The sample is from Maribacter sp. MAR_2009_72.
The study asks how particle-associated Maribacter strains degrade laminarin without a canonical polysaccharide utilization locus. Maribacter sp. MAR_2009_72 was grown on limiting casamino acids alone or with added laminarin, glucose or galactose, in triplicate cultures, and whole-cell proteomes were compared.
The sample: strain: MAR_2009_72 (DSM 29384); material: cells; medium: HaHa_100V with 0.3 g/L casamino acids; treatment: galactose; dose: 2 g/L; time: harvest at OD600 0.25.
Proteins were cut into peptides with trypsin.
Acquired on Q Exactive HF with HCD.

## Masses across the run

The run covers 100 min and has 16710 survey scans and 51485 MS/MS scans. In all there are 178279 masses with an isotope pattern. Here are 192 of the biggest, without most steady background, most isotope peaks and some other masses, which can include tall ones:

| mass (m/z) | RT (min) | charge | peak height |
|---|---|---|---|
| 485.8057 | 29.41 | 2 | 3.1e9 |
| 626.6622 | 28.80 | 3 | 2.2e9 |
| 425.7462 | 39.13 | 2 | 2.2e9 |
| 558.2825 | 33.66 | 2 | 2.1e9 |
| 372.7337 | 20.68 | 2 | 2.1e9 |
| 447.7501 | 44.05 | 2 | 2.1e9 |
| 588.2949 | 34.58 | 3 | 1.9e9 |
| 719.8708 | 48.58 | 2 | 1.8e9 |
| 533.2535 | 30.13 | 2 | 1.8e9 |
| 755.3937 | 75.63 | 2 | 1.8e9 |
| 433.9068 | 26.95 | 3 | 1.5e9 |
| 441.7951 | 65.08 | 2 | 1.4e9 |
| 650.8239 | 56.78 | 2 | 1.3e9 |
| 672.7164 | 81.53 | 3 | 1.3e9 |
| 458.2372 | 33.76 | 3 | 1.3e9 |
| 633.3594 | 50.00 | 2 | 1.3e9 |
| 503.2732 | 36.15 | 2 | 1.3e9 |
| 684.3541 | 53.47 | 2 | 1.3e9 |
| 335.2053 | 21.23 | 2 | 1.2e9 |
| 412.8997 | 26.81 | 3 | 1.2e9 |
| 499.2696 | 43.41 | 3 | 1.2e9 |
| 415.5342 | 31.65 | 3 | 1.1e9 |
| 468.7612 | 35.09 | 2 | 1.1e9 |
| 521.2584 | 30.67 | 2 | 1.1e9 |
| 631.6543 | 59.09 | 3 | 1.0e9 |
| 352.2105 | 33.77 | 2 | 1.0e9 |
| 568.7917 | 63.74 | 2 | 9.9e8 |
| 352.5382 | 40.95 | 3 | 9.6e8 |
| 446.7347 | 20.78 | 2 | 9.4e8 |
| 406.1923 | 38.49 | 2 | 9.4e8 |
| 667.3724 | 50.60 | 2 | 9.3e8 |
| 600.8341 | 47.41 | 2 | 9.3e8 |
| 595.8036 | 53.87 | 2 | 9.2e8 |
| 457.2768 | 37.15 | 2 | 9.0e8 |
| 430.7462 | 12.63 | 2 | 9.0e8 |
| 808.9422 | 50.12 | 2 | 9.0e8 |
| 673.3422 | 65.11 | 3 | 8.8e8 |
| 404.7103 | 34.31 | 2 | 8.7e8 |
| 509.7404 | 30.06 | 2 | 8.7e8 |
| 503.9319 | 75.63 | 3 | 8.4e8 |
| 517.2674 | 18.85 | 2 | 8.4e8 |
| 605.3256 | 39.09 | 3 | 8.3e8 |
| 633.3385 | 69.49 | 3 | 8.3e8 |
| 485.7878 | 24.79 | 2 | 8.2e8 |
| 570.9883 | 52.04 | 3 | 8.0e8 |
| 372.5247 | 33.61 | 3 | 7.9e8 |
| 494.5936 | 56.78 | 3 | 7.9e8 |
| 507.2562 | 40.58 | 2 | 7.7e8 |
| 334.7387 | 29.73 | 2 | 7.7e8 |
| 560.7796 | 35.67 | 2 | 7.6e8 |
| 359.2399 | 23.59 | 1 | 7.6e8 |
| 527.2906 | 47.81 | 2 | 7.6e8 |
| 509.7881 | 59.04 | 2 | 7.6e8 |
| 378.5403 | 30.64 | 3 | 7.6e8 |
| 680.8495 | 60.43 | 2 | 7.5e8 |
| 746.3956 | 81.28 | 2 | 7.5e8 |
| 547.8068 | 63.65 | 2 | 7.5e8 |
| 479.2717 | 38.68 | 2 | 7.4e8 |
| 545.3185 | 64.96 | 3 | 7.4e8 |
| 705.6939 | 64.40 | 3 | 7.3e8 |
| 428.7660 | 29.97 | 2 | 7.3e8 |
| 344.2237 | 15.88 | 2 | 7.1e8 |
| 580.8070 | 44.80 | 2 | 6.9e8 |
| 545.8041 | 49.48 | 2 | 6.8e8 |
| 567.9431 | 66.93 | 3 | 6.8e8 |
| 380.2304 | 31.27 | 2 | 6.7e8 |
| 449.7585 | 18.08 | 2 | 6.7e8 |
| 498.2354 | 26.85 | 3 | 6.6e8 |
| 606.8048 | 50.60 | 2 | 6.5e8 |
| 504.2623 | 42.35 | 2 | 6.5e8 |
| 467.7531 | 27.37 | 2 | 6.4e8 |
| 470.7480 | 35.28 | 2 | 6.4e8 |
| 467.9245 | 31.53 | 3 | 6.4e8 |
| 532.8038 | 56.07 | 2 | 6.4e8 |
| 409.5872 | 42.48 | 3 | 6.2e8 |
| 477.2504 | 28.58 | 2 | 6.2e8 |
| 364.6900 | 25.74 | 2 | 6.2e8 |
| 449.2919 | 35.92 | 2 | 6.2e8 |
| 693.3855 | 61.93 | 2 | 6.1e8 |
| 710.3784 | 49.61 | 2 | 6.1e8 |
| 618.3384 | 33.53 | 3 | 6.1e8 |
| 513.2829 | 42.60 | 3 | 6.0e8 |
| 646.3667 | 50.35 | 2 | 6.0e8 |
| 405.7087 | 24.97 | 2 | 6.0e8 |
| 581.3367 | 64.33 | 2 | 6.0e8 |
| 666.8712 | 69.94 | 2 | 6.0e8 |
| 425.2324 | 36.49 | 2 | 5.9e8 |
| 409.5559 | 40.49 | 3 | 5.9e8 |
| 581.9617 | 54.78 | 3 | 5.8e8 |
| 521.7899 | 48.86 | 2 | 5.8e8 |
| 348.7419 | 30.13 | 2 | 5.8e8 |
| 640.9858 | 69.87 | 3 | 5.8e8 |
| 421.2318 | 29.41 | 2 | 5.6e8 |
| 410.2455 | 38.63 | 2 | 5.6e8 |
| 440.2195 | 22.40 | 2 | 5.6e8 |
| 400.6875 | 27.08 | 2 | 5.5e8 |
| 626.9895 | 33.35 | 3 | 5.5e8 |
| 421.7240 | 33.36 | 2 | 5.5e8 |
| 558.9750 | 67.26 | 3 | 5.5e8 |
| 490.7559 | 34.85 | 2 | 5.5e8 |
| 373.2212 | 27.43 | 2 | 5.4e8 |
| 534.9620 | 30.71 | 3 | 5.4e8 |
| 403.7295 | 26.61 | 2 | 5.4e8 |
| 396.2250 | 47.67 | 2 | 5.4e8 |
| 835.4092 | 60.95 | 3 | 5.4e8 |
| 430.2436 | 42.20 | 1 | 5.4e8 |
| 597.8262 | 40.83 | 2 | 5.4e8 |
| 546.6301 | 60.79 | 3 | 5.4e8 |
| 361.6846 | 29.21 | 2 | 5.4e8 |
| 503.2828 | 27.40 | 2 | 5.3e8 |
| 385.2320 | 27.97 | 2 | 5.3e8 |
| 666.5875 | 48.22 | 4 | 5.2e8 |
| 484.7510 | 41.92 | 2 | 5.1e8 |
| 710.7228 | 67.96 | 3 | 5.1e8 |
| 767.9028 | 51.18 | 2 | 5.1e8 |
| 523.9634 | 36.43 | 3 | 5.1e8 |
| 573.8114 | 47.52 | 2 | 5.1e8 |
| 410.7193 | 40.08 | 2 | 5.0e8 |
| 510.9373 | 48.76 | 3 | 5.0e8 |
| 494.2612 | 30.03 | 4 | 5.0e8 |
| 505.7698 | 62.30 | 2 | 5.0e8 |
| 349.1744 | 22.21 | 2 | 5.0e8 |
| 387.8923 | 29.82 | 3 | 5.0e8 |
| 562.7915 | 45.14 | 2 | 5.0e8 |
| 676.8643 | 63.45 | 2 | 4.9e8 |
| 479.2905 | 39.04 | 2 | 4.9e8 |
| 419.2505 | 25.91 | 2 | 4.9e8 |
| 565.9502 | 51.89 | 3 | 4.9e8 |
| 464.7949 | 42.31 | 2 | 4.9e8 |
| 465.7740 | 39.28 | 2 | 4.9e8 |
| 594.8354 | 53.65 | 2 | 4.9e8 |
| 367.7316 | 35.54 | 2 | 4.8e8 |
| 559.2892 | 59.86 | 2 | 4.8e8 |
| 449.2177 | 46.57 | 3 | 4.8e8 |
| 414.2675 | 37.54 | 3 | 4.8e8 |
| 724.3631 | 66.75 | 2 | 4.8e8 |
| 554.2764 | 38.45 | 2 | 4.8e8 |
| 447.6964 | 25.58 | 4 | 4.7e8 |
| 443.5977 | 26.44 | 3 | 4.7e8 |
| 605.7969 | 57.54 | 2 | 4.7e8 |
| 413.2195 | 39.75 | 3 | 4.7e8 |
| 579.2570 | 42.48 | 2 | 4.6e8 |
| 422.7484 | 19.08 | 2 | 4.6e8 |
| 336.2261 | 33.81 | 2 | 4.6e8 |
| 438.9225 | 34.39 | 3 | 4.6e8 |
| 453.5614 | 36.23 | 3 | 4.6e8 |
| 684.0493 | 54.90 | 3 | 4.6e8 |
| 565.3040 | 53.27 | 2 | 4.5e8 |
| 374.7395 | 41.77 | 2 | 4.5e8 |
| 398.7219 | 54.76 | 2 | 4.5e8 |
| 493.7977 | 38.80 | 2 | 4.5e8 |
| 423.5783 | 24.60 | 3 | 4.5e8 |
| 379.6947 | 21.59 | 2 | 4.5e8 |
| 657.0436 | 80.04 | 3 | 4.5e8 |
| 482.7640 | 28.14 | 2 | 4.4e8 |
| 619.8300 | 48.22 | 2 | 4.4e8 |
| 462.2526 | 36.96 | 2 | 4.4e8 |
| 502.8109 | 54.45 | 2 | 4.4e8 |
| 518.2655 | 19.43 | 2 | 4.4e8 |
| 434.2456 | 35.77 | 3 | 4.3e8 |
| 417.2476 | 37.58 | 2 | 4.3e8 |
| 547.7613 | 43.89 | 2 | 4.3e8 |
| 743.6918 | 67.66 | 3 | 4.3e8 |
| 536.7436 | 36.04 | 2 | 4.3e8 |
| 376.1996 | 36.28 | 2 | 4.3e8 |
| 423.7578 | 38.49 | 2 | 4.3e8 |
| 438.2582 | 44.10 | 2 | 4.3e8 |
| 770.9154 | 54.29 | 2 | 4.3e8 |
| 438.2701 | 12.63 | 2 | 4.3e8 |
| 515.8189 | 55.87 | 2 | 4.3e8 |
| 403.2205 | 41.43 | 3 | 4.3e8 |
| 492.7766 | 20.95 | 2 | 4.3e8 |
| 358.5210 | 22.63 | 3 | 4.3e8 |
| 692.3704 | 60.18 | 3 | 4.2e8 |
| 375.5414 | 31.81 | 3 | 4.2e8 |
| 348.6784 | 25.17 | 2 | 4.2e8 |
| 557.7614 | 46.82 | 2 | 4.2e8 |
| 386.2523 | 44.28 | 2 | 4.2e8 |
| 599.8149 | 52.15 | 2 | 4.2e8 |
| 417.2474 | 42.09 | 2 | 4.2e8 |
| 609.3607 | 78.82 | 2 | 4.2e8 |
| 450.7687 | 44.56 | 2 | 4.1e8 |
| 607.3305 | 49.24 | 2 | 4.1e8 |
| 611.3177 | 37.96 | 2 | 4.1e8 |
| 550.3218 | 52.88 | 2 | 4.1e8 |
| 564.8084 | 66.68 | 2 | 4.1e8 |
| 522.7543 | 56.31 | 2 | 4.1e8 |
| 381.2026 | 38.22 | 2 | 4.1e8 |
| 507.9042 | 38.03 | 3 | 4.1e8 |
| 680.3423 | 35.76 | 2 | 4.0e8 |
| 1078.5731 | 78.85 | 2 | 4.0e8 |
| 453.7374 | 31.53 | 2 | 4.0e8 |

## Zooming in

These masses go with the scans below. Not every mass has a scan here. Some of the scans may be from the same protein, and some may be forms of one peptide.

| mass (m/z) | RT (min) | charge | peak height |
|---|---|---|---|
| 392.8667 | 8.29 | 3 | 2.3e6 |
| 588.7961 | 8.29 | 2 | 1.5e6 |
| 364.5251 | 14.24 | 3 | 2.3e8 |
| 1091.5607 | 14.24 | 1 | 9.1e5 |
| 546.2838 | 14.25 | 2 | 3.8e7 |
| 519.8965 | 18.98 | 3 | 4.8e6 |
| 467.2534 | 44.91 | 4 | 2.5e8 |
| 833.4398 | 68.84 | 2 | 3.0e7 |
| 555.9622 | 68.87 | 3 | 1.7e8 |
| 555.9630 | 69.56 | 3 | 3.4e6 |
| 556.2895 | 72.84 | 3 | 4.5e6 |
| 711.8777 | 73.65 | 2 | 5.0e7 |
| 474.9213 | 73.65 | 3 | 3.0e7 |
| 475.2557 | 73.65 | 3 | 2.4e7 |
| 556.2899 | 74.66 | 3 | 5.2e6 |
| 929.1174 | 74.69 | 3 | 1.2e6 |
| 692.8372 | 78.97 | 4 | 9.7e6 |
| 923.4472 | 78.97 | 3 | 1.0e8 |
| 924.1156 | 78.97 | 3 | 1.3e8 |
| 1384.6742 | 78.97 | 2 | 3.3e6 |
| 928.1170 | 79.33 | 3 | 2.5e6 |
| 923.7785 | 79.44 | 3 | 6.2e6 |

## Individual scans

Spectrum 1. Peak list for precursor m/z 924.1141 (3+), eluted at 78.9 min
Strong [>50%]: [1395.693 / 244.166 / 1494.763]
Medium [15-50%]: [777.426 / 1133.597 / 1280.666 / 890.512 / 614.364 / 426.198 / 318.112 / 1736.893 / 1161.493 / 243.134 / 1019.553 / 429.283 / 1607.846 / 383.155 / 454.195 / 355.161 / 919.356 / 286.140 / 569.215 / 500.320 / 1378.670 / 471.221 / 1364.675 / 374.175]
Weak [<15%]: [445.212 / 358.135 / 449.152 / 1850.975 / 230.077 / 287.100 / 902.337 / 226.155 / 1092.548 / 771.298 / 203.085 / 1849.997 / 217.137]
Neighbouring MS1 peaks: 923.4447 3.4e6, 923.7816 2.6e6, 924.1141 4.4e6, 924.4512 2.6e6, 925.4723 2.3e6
Candidate: LGDNADMAMIELVDFNELYNAGKPK with an M+2 precursor
Chance of being right: 98%
Protein: Large ribosomal subunit protein bL17 (rplQ, A0A1H4NCD6, Maribacter dokdonensis)
Annotation:
MA internal: 203.09
y2-H2O: 226.16
DN internal: 230.08
IE internal: 243.13
y2: 244.17
b3: 286.14
GDN internal: 287.10
ADM internal: 318.11
GDNA internal: 358.14
MIE internal: 374.18
b4-NH3: 383.16
y4: 429.28
AMIE internal: 445.21
DMAM internal: 449.15
b5-NH3: 454.20
b5: 471.22
y5: 500.32
y6: 614.36
b8-NH3: 771.30
y7: 777.43
y8: 890.51
b9-NH3: 902.34
y9: 1019.55
y10: 1133.60
b11: 1161.49
y11: 1280.67
y12-NH3: 1378.67
y12: 1395.69
y13: 1494.76
y14: 1607.85
y15: 1736.89

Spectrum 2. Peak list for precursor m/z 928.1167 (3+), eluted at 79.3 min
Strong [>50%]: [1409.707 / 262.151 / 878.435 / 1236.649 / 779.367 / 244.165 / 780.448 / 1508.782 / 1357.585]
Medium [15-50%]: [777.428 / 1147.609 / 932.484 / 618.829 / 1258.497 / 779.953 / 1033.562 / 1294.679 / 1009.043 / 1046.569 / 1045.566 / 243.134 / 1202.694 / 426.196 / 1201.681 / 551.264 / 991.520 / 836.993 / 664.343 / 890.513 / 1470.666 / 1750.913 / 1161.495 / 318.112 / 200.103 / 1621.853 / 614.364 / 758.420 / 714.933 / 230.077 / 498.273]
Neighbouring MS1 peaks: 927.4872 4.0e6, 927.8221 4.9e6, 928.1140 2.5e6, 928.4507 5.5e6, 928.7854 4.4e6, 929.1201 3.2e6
Candidate: LGDNADMAMIELVDFNE(+14.02)LYNAGKPK
Chance of being right: 85%
Protein: Large ribosomal subunit protein bL17 (rplQ, A0A1H4NCD6, Maribacter dokdonensis)
Annotation:
y2: 244.17
ADM internal: 318.11
y6: 614.36
y7: 777.43
y8: 890.51
y16^2+: 932.48
y9: 1033.56
y10: 1147.61
b11: 1161.50
y11: 1294.68
y12: 1409.71
b14-H2O: 1470.67
y13: 1508.78
y14: 1621.85
y15: 1750.91

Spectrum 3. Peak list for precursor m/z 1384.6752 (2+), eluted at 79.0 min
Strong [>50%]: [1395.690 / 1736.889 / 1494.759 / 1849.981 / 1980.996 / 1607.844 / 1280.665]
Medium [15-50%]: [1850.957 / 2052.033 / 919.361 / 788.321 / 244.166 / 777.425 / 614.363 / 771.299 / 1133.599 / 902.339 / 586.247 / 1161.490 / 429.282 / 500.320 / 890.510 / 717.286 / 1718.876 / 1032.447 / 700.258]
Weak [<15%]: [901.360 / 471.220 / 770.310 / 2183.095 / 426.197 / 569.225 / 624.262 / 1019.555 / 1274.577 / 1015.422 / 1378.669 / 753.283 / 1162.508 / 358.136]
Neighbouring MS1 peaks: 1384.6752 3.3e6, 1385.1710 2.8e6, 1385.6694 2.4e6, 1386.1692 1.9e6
Compared with scan 2, this peptide measures about 13.99 Da lighter. Recurring here: that scan's b11, y2, y6, y7 and y8. Moved by the same mass: scan 2's y9 to 1019.56, y10 to 1133.60, y11 to 1280.67, y12 to 1395.69, y13 to 1494.76.
Candidate: LGDNADMAMIELVDFNELYNAGKPK
Chance of being right: 75%
Alternative assignments: LGDNADMAMIELVDFNEIYNAGKPK, 15%
I/L variants: identical fragment masses.
Protein: Large ribosomal subunit protein bL17 (rplQ, A0A1H4NCD6, Maribacter dokdonensis)
Annotation (first sequence):
y2: 244.17
GDNA internal: 358.14
y4: 429.28
b5: 471.22
y5: 500.32
b6-NH3: 569.23
b6: 586.25
y6: 614.36
b7-NH3: 700.26
b7: 717.29
b8-H2O: 770.31
b8-NH3: 771.30
y7: 777.43
b8: 788.32
y8: 890.51
b9-H2O: 901.36
b9-NH3: 902.34
b9: 919.36
b10-NH3: 1015.42
y9: 1019.56
b10: 1032.45
y10: 1133.60
b11: 1161.49
b12: 1274.58
y11: 1280.67
y12-NH3: 1378.67
y12: 1395.69
y13: 1494.76
y14: 1607.84
y15-H2O: 1718.88
y15: 1736.89
y16: 1849.98
y17: 1981.00
y18: 2052.03
y19: 2183.10

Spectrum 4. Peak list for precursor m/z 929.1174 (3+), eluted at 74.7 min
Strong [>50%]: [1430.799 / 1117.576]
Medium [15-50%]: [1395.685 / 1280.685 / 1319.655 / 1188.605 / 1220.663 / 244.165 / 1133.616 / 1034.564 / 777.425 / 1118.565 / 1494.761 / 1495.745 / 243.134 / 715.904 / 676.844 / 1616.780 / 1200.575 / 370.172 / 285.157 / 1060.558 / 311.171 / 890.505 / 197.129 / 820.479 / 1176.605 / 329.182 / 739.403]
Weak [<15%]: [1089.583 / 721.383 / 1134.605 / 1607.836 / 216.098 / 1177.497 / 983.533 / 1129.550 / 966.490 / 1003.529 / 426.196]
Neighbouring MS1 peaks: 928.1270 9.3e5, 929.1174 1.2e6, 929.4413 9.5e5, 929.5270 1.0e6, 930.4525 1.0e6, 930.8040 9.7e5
Candidate: LGDNADM(+15.99)AMIELVDFNELYNAGKPK with an M+1 precursor
Chance of being right: 45%
Alternative assignments: LGDNADMAM(+15.99)IELVDFNELYNAGKPK with an M+1 precursor, 40%
Too few site-determining ions to place the modification firmly.
Protein: Large ribosomal subunit protein bL17 (rplQ, A0A1H4NCD6, Maribacter dokdonensis)
Annotation (first sequence):
y2: 244.17
y7: 777.43
y8: 890.51
y10: 1133.62
b11: 1177.50
y11: 1280.69
y12: 1395.69
y13: 1494.76
y14: 1607.84

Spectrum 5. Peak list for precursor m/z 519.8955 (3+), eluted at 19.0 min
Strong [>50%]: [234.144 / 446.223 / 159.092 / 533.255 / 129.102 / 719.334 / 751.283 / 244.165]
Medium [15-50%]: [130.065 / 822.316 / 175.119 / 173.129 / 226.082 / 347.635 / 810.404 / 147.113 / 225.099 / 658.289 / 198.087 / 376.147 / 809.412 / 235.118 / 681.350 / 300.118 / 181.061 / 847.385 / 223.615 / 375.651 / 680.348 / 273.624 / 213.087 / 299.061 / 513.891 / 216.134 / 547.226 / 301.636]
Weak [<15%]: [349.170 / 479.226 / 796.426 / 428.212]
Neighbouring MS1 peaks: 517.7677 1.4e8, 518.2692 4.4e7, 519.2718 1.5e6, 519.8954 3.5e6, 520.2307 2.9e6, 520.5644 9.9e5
Candidate: no confident match

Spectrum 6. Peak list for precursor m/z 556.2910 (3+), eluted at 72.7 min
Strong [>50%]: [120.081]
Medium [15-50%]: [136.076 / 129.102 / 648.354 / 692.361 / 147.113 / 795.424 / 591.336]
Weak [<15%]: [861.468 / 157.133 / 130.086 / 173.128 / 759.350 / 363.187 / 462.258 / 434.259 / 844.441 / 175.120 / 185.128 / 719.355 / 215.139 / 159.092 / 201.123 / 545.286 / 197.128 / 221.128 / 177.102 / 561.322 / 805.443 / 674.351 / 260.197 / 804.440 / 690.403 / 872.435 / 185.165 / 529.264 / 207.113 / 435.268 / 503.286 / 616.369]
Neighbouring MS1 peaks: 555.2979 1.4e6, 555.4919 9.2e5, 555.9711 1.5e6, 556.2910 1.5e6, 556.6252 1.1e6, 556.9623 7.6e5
Candidate: DKN(+0.98)AVTELFSVVSEK
Chance of being right: 95%
Protein: Large ribosomal subunit protein bL17 (rplQ, A0A1H4NCD6, Maribacter dokdonensis)
Annotation:
immonium F: 120.08
y1-H2O: 129.10
y1-NH3: 130.09
y1: 147.11
VT-CO internal: 173.13
VT internal: 201.12
y3: 363.19
y4: 462.26
b5: 529.26
y5: 561.32
y6: 648.35
b7: 759.35
y7: 795.42
a8: 844.44
b8: 872.44

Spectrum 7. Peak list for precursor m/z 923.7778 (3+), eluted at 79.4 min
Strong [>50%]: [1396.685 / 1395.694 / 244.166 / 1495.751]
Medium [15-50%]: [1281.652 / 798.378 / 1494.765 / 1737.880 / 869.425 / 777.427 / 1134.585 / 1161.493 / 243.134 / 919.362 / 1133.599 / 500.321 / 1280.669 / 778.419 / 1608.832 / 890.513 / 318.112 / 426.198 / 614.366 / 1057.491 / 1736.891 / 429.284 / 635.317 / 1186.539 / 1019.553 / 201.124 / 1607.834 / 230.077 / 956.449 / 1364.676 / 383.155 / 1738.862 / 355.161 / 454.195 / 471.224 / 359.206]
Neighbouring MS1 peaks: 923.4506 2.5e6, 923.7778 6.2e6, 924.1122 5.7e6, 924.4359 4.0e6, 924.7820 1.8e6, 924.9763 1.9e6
Against scan 2, this peptide measures about 13.02 Da lighter. Shared peaks include scan 2's b11, y2, y6, y7 and y8. Moved by the same mass: that scan's y10 to 1134.59, y11 to 1281.65, y12 to 1396.69, y13 to 1495.75, y14 to 1608.83.
Candidate: LGDNADMAMIELVDFN(+0.98)ELYNAGKPK
Chance of being right: 60%
Alternative assignments: LGDNADMAMIELVDFNELYNAGKPK with an M+1 precursor, 30%
A deamidated peptide is hard to tell from a heavier isotope of the unmodified one.
Protein: Large ribosomal subunit protein bL17 (rplQ, A0A1H4NCD6, Maribacter dokdonensis)
Annotation (first sequence):
DN internal: 230.08
IE internal: 243.13
y2: 244.17
ADM internal: 318.11
b4-NH3: 383.16
y4: 429.28
b5-NH3: 454.20
b5: 471.22
y5: 500.32
y6: 614.37
y7: 777.43
y8: 890.51
b9: 919.36
y9: 1019.55
y10: 1134.59
b11: 1161.49
y11: 1281.65
y12: 1396.69
y13: 1495.75
y14: 1608.83
y15: 1737.88

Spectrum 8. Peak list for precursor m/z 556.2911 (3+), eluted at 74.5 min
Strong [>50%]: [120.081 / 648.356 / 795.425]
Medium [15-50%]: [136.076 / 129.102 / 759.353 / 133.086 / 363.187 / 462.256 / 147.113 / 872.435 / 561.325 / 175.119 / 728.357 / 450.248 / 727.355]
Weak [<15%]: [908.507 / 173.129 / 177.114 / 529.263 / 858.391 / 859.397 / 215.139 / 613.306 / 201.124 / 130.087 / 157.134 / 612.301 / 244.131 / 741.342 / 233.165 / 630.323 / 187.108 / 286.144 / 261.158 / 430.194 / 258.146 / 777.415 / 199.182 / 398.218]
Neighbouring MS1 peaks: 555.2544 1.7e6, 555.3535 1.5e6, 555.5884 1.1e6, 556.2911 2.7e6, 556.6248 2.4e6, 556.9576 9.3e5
Same precursor as scan 6, but 2 min later. Recurring here: that scan's b7, b8, y1, y3, y4, y5, y6 and y7.
Candidate: DKN(+0.98)AVTELFSVVSEK
Chance of being right: 95%
Protein: Large ribosomal subunit protein bL17 (rplQ, A0A1H4NCD6, Maribacter dokdonensis)
Annotation:
immonium F: 120.08
y1-H2O: 129.10
y1-NH3: 130.09
y1: 147.11
VT-CO internal: 173.13
SV internal: 187.11
VT internal: 201.12
LF-CO internal: 233.17
b2: 244.13
y2-H2O: 258.15
LF internal: 261.16
y3: 363.19
y7^2+: 398.22
b4: 430.19
y4: 462.26
b5: 529.26
y5: 561.33
b6-H2O: 612.30
y6: 648.36
b7-H2O: 741.34
b7: 759.35
y7-H2O: 777.42
y7: 795.43
b8: 872.44
y8: 908.51

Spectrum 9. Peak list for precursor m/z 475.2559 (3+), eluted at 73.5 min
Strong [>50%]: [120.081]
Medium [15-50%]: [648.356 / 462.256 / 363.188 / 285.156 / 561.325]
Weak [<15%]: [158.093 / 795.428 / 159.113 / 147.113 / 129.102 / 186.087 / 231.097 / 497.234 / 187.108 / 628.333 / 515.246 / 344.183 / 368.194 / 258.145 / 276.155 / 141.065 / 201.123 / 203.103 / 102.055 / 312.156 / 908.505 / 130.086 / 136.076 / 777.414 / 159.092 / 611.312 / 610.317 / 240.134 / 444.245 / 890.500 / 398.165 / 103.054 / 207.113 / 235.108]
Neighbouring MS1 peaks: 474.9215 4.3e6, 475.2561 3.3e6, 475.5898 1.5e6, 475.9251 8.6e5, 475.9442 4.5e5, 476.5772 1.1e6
Candidate: NAVTELFSVVSEK with an M+1 precursor
Chance of being right: 99%
Protein: Large ribosomal subunit protein bL17 (rplQ, A0A1H4NCD6, Maribacter dokdonensis)
Annotation:
immonium E: 102.06
immonium F: 120.08
y1-H2O: 129.10
y1-NH3: 130.09
y1: 147.11
a2: 158.09
SV-CO internal: 159.11
b2: 186.09
SV internal: 187.11
VT internal: 201.12
TE-CO internal: 203.10
FS-CO internal: 207.11
TE internal: 231.10
FS internal: 235.11
y2-H2O: 258.15
y2: 276.16
b3: 285.16
TEL internal: 344.18
y3: 363.19
b4-H2O: 368.19
y4-H2O: 444.25
y4: 462.26
b5-H2O: 497.23
b5: 515.25
y5: 561.33
b6-H2O: 610.32
b6: 628.33
y6: 648.36
y7-H2O: 777.41
y7: 795.43
y8-H2O: 890.50
y8: 908.51

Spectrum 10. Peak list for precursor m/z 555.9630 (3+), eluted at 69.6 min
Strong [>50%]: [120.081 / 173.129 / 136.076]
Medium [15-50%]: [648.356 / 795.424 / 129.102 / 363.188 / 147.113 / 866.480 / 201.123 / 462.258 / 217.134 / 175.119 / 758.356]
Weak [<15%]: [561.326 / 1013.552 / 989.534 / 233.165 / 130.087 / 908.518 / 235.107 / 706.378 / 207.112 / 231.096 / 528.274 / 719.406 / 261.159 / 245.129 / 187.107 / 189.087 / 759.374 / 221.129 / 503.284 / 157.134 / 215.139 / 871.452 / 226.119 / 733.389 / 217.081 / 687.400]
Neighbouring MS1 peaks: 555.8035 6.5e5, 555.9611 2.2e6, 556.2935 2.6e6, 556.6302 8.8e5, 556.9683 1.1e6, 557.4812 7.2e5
Against scan 6, the neutral mass is about 0.98 Da lighter. The peaks in common include that scan's y1, y3, y4, y5, y6 and y7. Shifted by that mass: that scan's b5 to 528.27, b8 to 871.45.
Candidate: DKNAVTELFSVVSEK
Chance of being right: 99%
Protein: Large ribosomal subunit protein bL17 (rplQ, A0A1H4NCD6, Maribacter dokdonensis)
Annotation:
immonium F: 120.08
y1-H2O: 129.10
y1-NH3: 130.09
y1: 147.11
VT-CO internal: 173.13
SV internal: 187.11
SE-CO internal: 189.09
VT internal: 201.12
FS-CO internal: 207.11
SE internal: 217.08
b2-H2O: 226.12
TE internal: 231.10
LF-CO internal: 233.17
FS internal: 235.11
LF internal: 261.16
y3: 363.19
y4: 462.26
b5: 528.27
y5: 561.33
y6: 648.36
y7: 795.42
b8: 871.45
y8: 908.52

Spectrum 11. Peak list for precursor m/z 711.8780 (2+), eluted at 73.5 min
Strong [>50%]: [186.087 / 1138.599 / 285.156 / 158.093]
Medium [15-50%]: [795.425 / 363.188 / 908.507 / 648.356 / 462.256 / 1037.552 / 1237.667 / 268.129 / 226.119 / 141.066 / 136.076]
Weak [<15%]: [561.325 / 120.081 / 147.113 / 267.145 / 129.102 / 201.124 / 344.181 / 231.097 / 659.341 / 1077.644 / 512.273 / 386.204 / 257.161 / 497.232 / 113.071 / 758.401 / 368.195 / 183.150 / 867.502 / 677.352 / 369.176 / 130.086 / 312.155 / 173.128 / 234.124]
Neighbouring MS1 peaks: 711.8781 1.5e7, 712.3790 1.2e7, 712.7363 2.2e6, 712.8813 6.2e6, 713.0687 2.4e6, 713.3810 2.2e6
Relative to scan 10, this peptide measures about 243.13 Da lighter. Recurring here: that scan's y1, y3, y4, y5, y6, y7 and y8. Moved by the same mass: that scan's b5 to 285.16 (b3 here).
Candidate: NAVTELFSVVSEK
Chance of being right: 99%
Protein: Large ribosomal subunit protein bL17 (rplQ, A0A1H4NCD6, Maribacter dokdonensis)
Annotation:
immonium F: 120.08
y1-H2O: 129.10
y1-NH3: 130.09
y1: 147.11
a2: 158.09
VT-CO internal: 173.13
b2: 186.09
VT internal: 201.12
TE internal: 231.10
a3: 257.16
b3-H2O: 267.15
b3-NH3: 268.13
b3: 285.16
TEL internal: 344.18
y3: 363.19
b4-H2O: 368.20
b4-NH3: 369.18
b4: 386.20
y4: 462.26
b5-H2O: 497.23
y5: 561.33
y6: 648.36
y7: 795.43
y8: 908.51
y9: 1037.55
y10: 1138.60
y11: 1237.67

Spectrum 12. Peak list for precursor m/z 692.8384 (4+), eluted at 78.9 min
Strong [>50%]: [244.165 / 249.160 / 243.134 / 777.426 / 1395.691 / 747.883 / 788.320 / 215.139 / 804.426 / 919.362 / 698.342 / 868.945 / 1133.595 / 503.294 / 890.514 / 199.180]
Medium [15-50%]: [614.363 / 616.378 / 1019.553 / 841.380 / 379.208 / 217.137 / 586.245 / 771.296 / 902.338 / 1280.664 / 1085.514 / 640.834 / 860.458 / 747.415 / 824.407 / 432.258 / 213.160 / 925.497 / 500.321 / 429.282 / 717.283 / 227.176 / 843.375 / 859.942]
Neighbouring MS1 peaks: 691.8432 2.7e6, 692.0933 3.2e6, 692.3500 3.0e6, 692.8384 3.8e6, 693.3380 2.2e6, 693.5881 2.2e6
Compared with scan 2, the neutral mass is about 14.00 Da lighter. Recurring here: that scan's y2, y6, y7 and y8. Shifted by that mass, divided by the ion's charge: scan 2's y9 to 1019.55, y10 to 1133.60, y11 to 1280.66, y12 to 1395.69, y16^2+ to 925.50.
Candidate: LGDNADMAMIELVDFNELYNAGKPK
Chance of being right: 85%
Alternative assignments: LGDNADMAMIELVDFNEIYNAGKPK, 15%
I/L variants: identical fragment masses.
Protein: Large ribosomal subunit protein bL17 (rplQ, A0A1H4NCD6, Maribacter dokdonensis)
Annotation (first sequence):
LV internal: 213.16
IE-CO internal: 215.14
IE internal: 243.13
y2: 244.17
y4: 429.28
y5: 500.32
b6: 586.25
y6: 614.36
y11^2+: 640.83
y12^2+: 698.34
b7: 717.28
y13^2+: 747.88
b8-NH3: 771.30
y7: 777.43
b8: 788.32
y14^2+: 804.43
y15-H2O^2+: 859.94
y15^2+: 868.95
y8: 890.51
b9-NH3: 902.34
b9: 919.36
y16^2+: 925.50
y9: 1019.55
y10: 1133.60
y11: 1280.66
y12: 1395.69

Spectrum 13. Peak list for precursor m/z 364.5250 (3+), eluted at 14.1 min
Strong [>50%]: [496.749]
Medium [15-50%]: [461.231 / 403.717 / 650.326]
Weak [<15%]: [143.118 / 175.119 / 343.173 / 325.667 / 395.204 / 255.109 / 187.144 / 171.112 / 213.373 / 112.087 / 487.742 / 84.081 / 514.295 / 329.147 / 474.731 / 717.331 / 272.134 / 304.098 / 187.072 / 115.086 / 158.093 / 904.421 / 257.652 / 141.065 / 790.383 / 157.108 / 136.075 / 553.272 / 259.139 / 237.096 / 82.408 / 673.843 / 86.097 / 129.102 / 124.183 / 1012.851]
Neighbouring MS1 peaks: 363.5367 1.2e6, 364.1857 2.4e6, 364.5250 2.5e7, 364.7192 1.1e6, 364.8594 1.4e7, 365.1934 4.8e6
Candidate: VADRPGGYTR
Chance of being right: 99%
Protein: Large ribosomal subunit protein bL17 (rplQ, A0A1H4NCD6, Maribacter dokdonensis)
Annotation:
immonium R-NH3: 112.09
immonium Y: 136.08
a2: 143.12
y1-H2O: 157.11
y1-NH3: 158.09
b2: 171.11
y1: 175.12
AD internal: 187.07
y2-NH3: 259.14
DR internal: 272.13
y6^2+: 325.67
ADR internal: 343.17
y7-NH3^2+: 395.20
y7^2+: 403.72
y8^2+: 461.23
y9-H2O^2+: 487.74
y9^2+: 496.75
y5: 553.27
y6: 650.33
y8-NH3: 904.42

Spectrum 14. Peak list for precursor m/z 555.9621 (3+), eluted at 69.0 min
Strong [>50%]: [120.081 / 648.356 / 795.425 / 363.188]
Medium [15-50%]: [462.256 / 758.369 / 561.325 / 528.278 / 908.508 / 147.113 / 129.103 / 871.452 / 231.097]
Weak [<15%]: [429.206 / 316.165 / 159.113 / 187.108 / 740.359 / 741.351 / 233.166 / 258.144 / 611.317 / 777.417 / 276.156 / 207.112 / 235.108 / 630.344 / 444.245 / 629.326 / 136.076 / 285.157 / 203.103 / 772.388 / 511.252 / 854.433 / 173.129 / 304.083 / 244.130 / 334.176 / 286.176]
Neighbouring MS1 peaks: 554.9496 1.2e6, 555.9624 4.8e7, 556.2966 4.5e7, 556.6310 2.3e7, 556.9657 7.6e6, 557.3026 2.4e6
The same precursor as scan 10. Recurring here: scan 10's b8, y1, y3, y4, y5, y6, y7 and y8.
Candidate: DKNAVTELFSVVSEK
Chance of being right: 99%
Protein: Large ribosomal subunit protein bL17 (rplQ, A0A1H4NCD6, Maribacter dokdonensis)
Annotation:
immonium F: 120.08
y1-H2O: 129.10
y1: 147.11
SV-CO internal: 159.11
SV internal: 187.11
TE-CO internal: 203.10
FS-CO internal: 207.11
TE internal: 231.10
FS internal: 235.11
b2: 244.13
y2-H2O: 258.14
y2: 276.16
NAV internal: 285.16
SVV internal: 286.18
y6-NH3^2+: 316.17
FSV internal: 334.18
y3: 363.19
b4: 429.21
y4-H2O: 444.25
y4: 462.26
b5-NH3: 511.25
b5: 528.28
y5: 561.33
b6-H2O: 611.32
b6: 629.33
y6-H2O: 630.34
y6: 648.36
b7-H2O: 740.36
b7: 758.37
y7-H2O: 777.42
y7: 795.43
b8-NH3: 854.43
b8: 871.45
y8: 908.51

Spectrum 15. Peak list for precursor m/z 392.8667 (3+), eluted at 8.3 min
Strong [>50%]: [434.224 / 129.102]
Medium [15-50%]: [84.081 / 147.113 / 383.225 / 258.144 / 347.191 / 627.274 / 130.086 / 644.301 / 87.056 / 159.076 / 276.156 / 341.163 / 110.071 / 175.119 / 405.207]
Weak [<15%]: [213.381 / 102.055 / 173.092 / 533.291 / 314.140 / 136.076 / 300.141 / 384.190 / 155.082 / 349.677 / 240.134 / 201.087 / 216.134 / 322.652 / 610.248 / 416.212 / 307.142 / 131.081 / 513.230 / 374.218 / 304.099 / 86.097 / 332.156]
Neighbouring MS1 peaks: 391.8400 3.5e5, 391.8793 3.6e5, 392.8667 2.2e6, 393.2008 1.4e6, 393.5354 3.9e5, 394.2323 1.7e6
Candidate: SKAENNVSAEK
Chance of being right: 99%
Protein: Large ribosomal subunit protein bL17 (rplQ, A0A1H4NCD6, Maribacter dokdonensis)
Annotation:
immonium K-NH3: 84.08
immonium N: 87.06
immonium E: 102.06
y1-H2O: 129.10
y1-NH3: 130.09
SA-CO internal: 131.08
y1: 147.11
SA internal: 159.08
AE-CO internal: 173.09
AE internal: 201.09
b2: 216.13
y2-H2O: 258.14
y2: 276.16
b6-NH3^2+: 314.14
b6^2+: 322.65
y3: 347.19
b4: 416.21
y4: 434.22
b5-NH3: 513.23
y5: 533.29
b6-NH3: 627.27
b6: 644.30

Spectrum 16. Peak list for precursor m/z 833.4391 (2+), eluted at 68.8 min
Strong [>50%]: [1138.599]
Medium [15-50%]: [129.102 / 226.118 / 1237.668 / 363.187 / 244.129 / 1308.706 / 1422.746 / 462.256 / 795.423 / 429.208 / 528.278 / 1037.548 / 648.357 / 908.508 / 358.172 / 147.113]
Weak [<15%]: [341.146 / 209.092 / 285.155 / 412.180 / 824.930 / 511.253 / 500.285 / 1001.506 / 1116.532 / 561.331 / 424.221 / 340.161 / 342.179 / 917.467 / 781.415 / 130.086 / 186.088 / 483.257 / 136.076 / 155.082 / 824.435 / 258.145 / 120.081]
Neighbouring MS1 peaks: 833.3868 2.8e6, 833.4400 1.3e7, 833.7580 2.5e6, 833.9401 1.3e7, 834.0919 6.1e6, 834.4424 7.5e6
Same neutral mass as scan 14, at another charge and at about the same time. Recurring here: that scan's b4, b5, y1, y3, y4, y6, y7 and y8.
Candidate: DKNAVTELFSVVSEK
Chance of being right: 99%
Protein: Large ribosomal subunit protein bL17 (rplQ, A0A1H4NCD6, Maribacter dokdonensis)
Annotation:
immonium F: 120.08
y1-H2O: 129.10
y1-NH3: 130.09
y1: 147.11
NA internal: 186.09
b2-H2O: 226.12
b2: 244.13
y2-H2O: 258.15
NAV internal: 285.16
b3-H2O: 340.16
b3-NH3: 341.15
b3: 358.17
y3: 363.19
b4-NH3: 412.18
b4: 429.21
y4: 462.26
a5: 500.29
b5-NH3: 511.25
b5: 528.28
y6: 648.36
y7: 795.42
prec-H2O^2+: 824.44
prec-NH3^2+: 824.93
y8: 908.51
y9: 1037.55
y10: 1138.60
y11: 1237.67
y12: 1308.71
y13: 1422.75

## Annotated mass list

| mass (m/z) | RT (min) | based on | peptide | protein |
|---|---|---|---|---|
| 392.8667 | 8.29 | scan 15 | SKAENNVSAEK | rplQ |
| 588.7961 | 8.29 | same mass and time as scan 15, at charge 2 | SKAENNVSAEK | rplQ |
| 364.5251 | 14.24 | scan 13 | VADRPGGYTR | rplQ |
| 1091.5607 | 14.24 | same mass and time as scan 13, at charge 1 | VADRPGGYTR | rplQ |
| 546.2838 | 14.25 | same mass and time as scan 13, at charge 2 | VADRPGGYTR | rplQ |
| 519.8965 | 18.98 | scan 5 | no label | - |
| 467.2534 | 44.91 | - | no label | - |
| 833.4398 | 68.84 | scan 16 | DKNAVTELFSVVSEK | rplQ |
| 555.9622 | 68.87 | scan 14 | DKNAVTELFSVVSEK | rplQ |
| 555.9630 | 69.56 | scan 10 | DKNAVTELFSVVSEK | rplQ |
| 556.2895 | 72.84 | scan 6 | DKN(+0.98)AVTELFSVVSEK | rplQ |
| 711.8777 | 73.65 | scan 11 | NAVTELFSVVSEK | rplQ |
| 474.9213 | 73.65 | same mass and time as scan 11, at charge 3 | NAVTELFSVVSEK | rplQ |
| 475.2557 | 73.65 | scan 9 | NAVTELFSVVSEK with an M+1 precursor | rplQ |
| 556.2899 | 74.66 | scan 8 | DKN(+0.98)AVTELFSVVSEK | rplQ |
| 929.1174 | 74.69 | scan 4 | LGDNADM(+15.99)AMIELVDFNELYNAGKPK with an M+1 precursor (site uncertain) | rplQ |
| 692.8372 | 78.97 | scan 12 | LGDNADMAMIELVDFNELYNAGKPK | rplQ |
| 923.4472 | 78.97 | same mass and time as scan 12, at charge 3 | LGDNADMAMIELVDFNELYNAGKPK | rplQ |
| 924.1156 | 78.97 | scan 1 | LGDNADMAMIELVDFNELYNAGKPK with an M+2 precursor | rplQ |
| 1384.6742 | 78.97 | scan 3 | LGDNADMAMIELVDFNELYNAGKPK (I or L uncertain) | rplQ |
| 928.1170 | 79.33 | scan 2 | LGDNADMAMIELVDFNE(+14.02)LYNAGKPK | rplQ |
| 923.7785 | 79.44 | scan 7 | LGDNADMAMIELVDFN(+0.98)ELYNAGKPK (uncertain) | rplQ |

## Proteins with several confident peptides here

- Scans 1, 2, 3, 4, 6, 7, 8, 9, 10, 11, 12, 13, 14, 15 and 16: 5 peptides of Large ribosomal subunit protein bL17 (rplQ, A0A1H4NCD6, Maribacter dokdonensis). These scans cover residues 55-65, 79-103 and 111-135 of its 184 residues.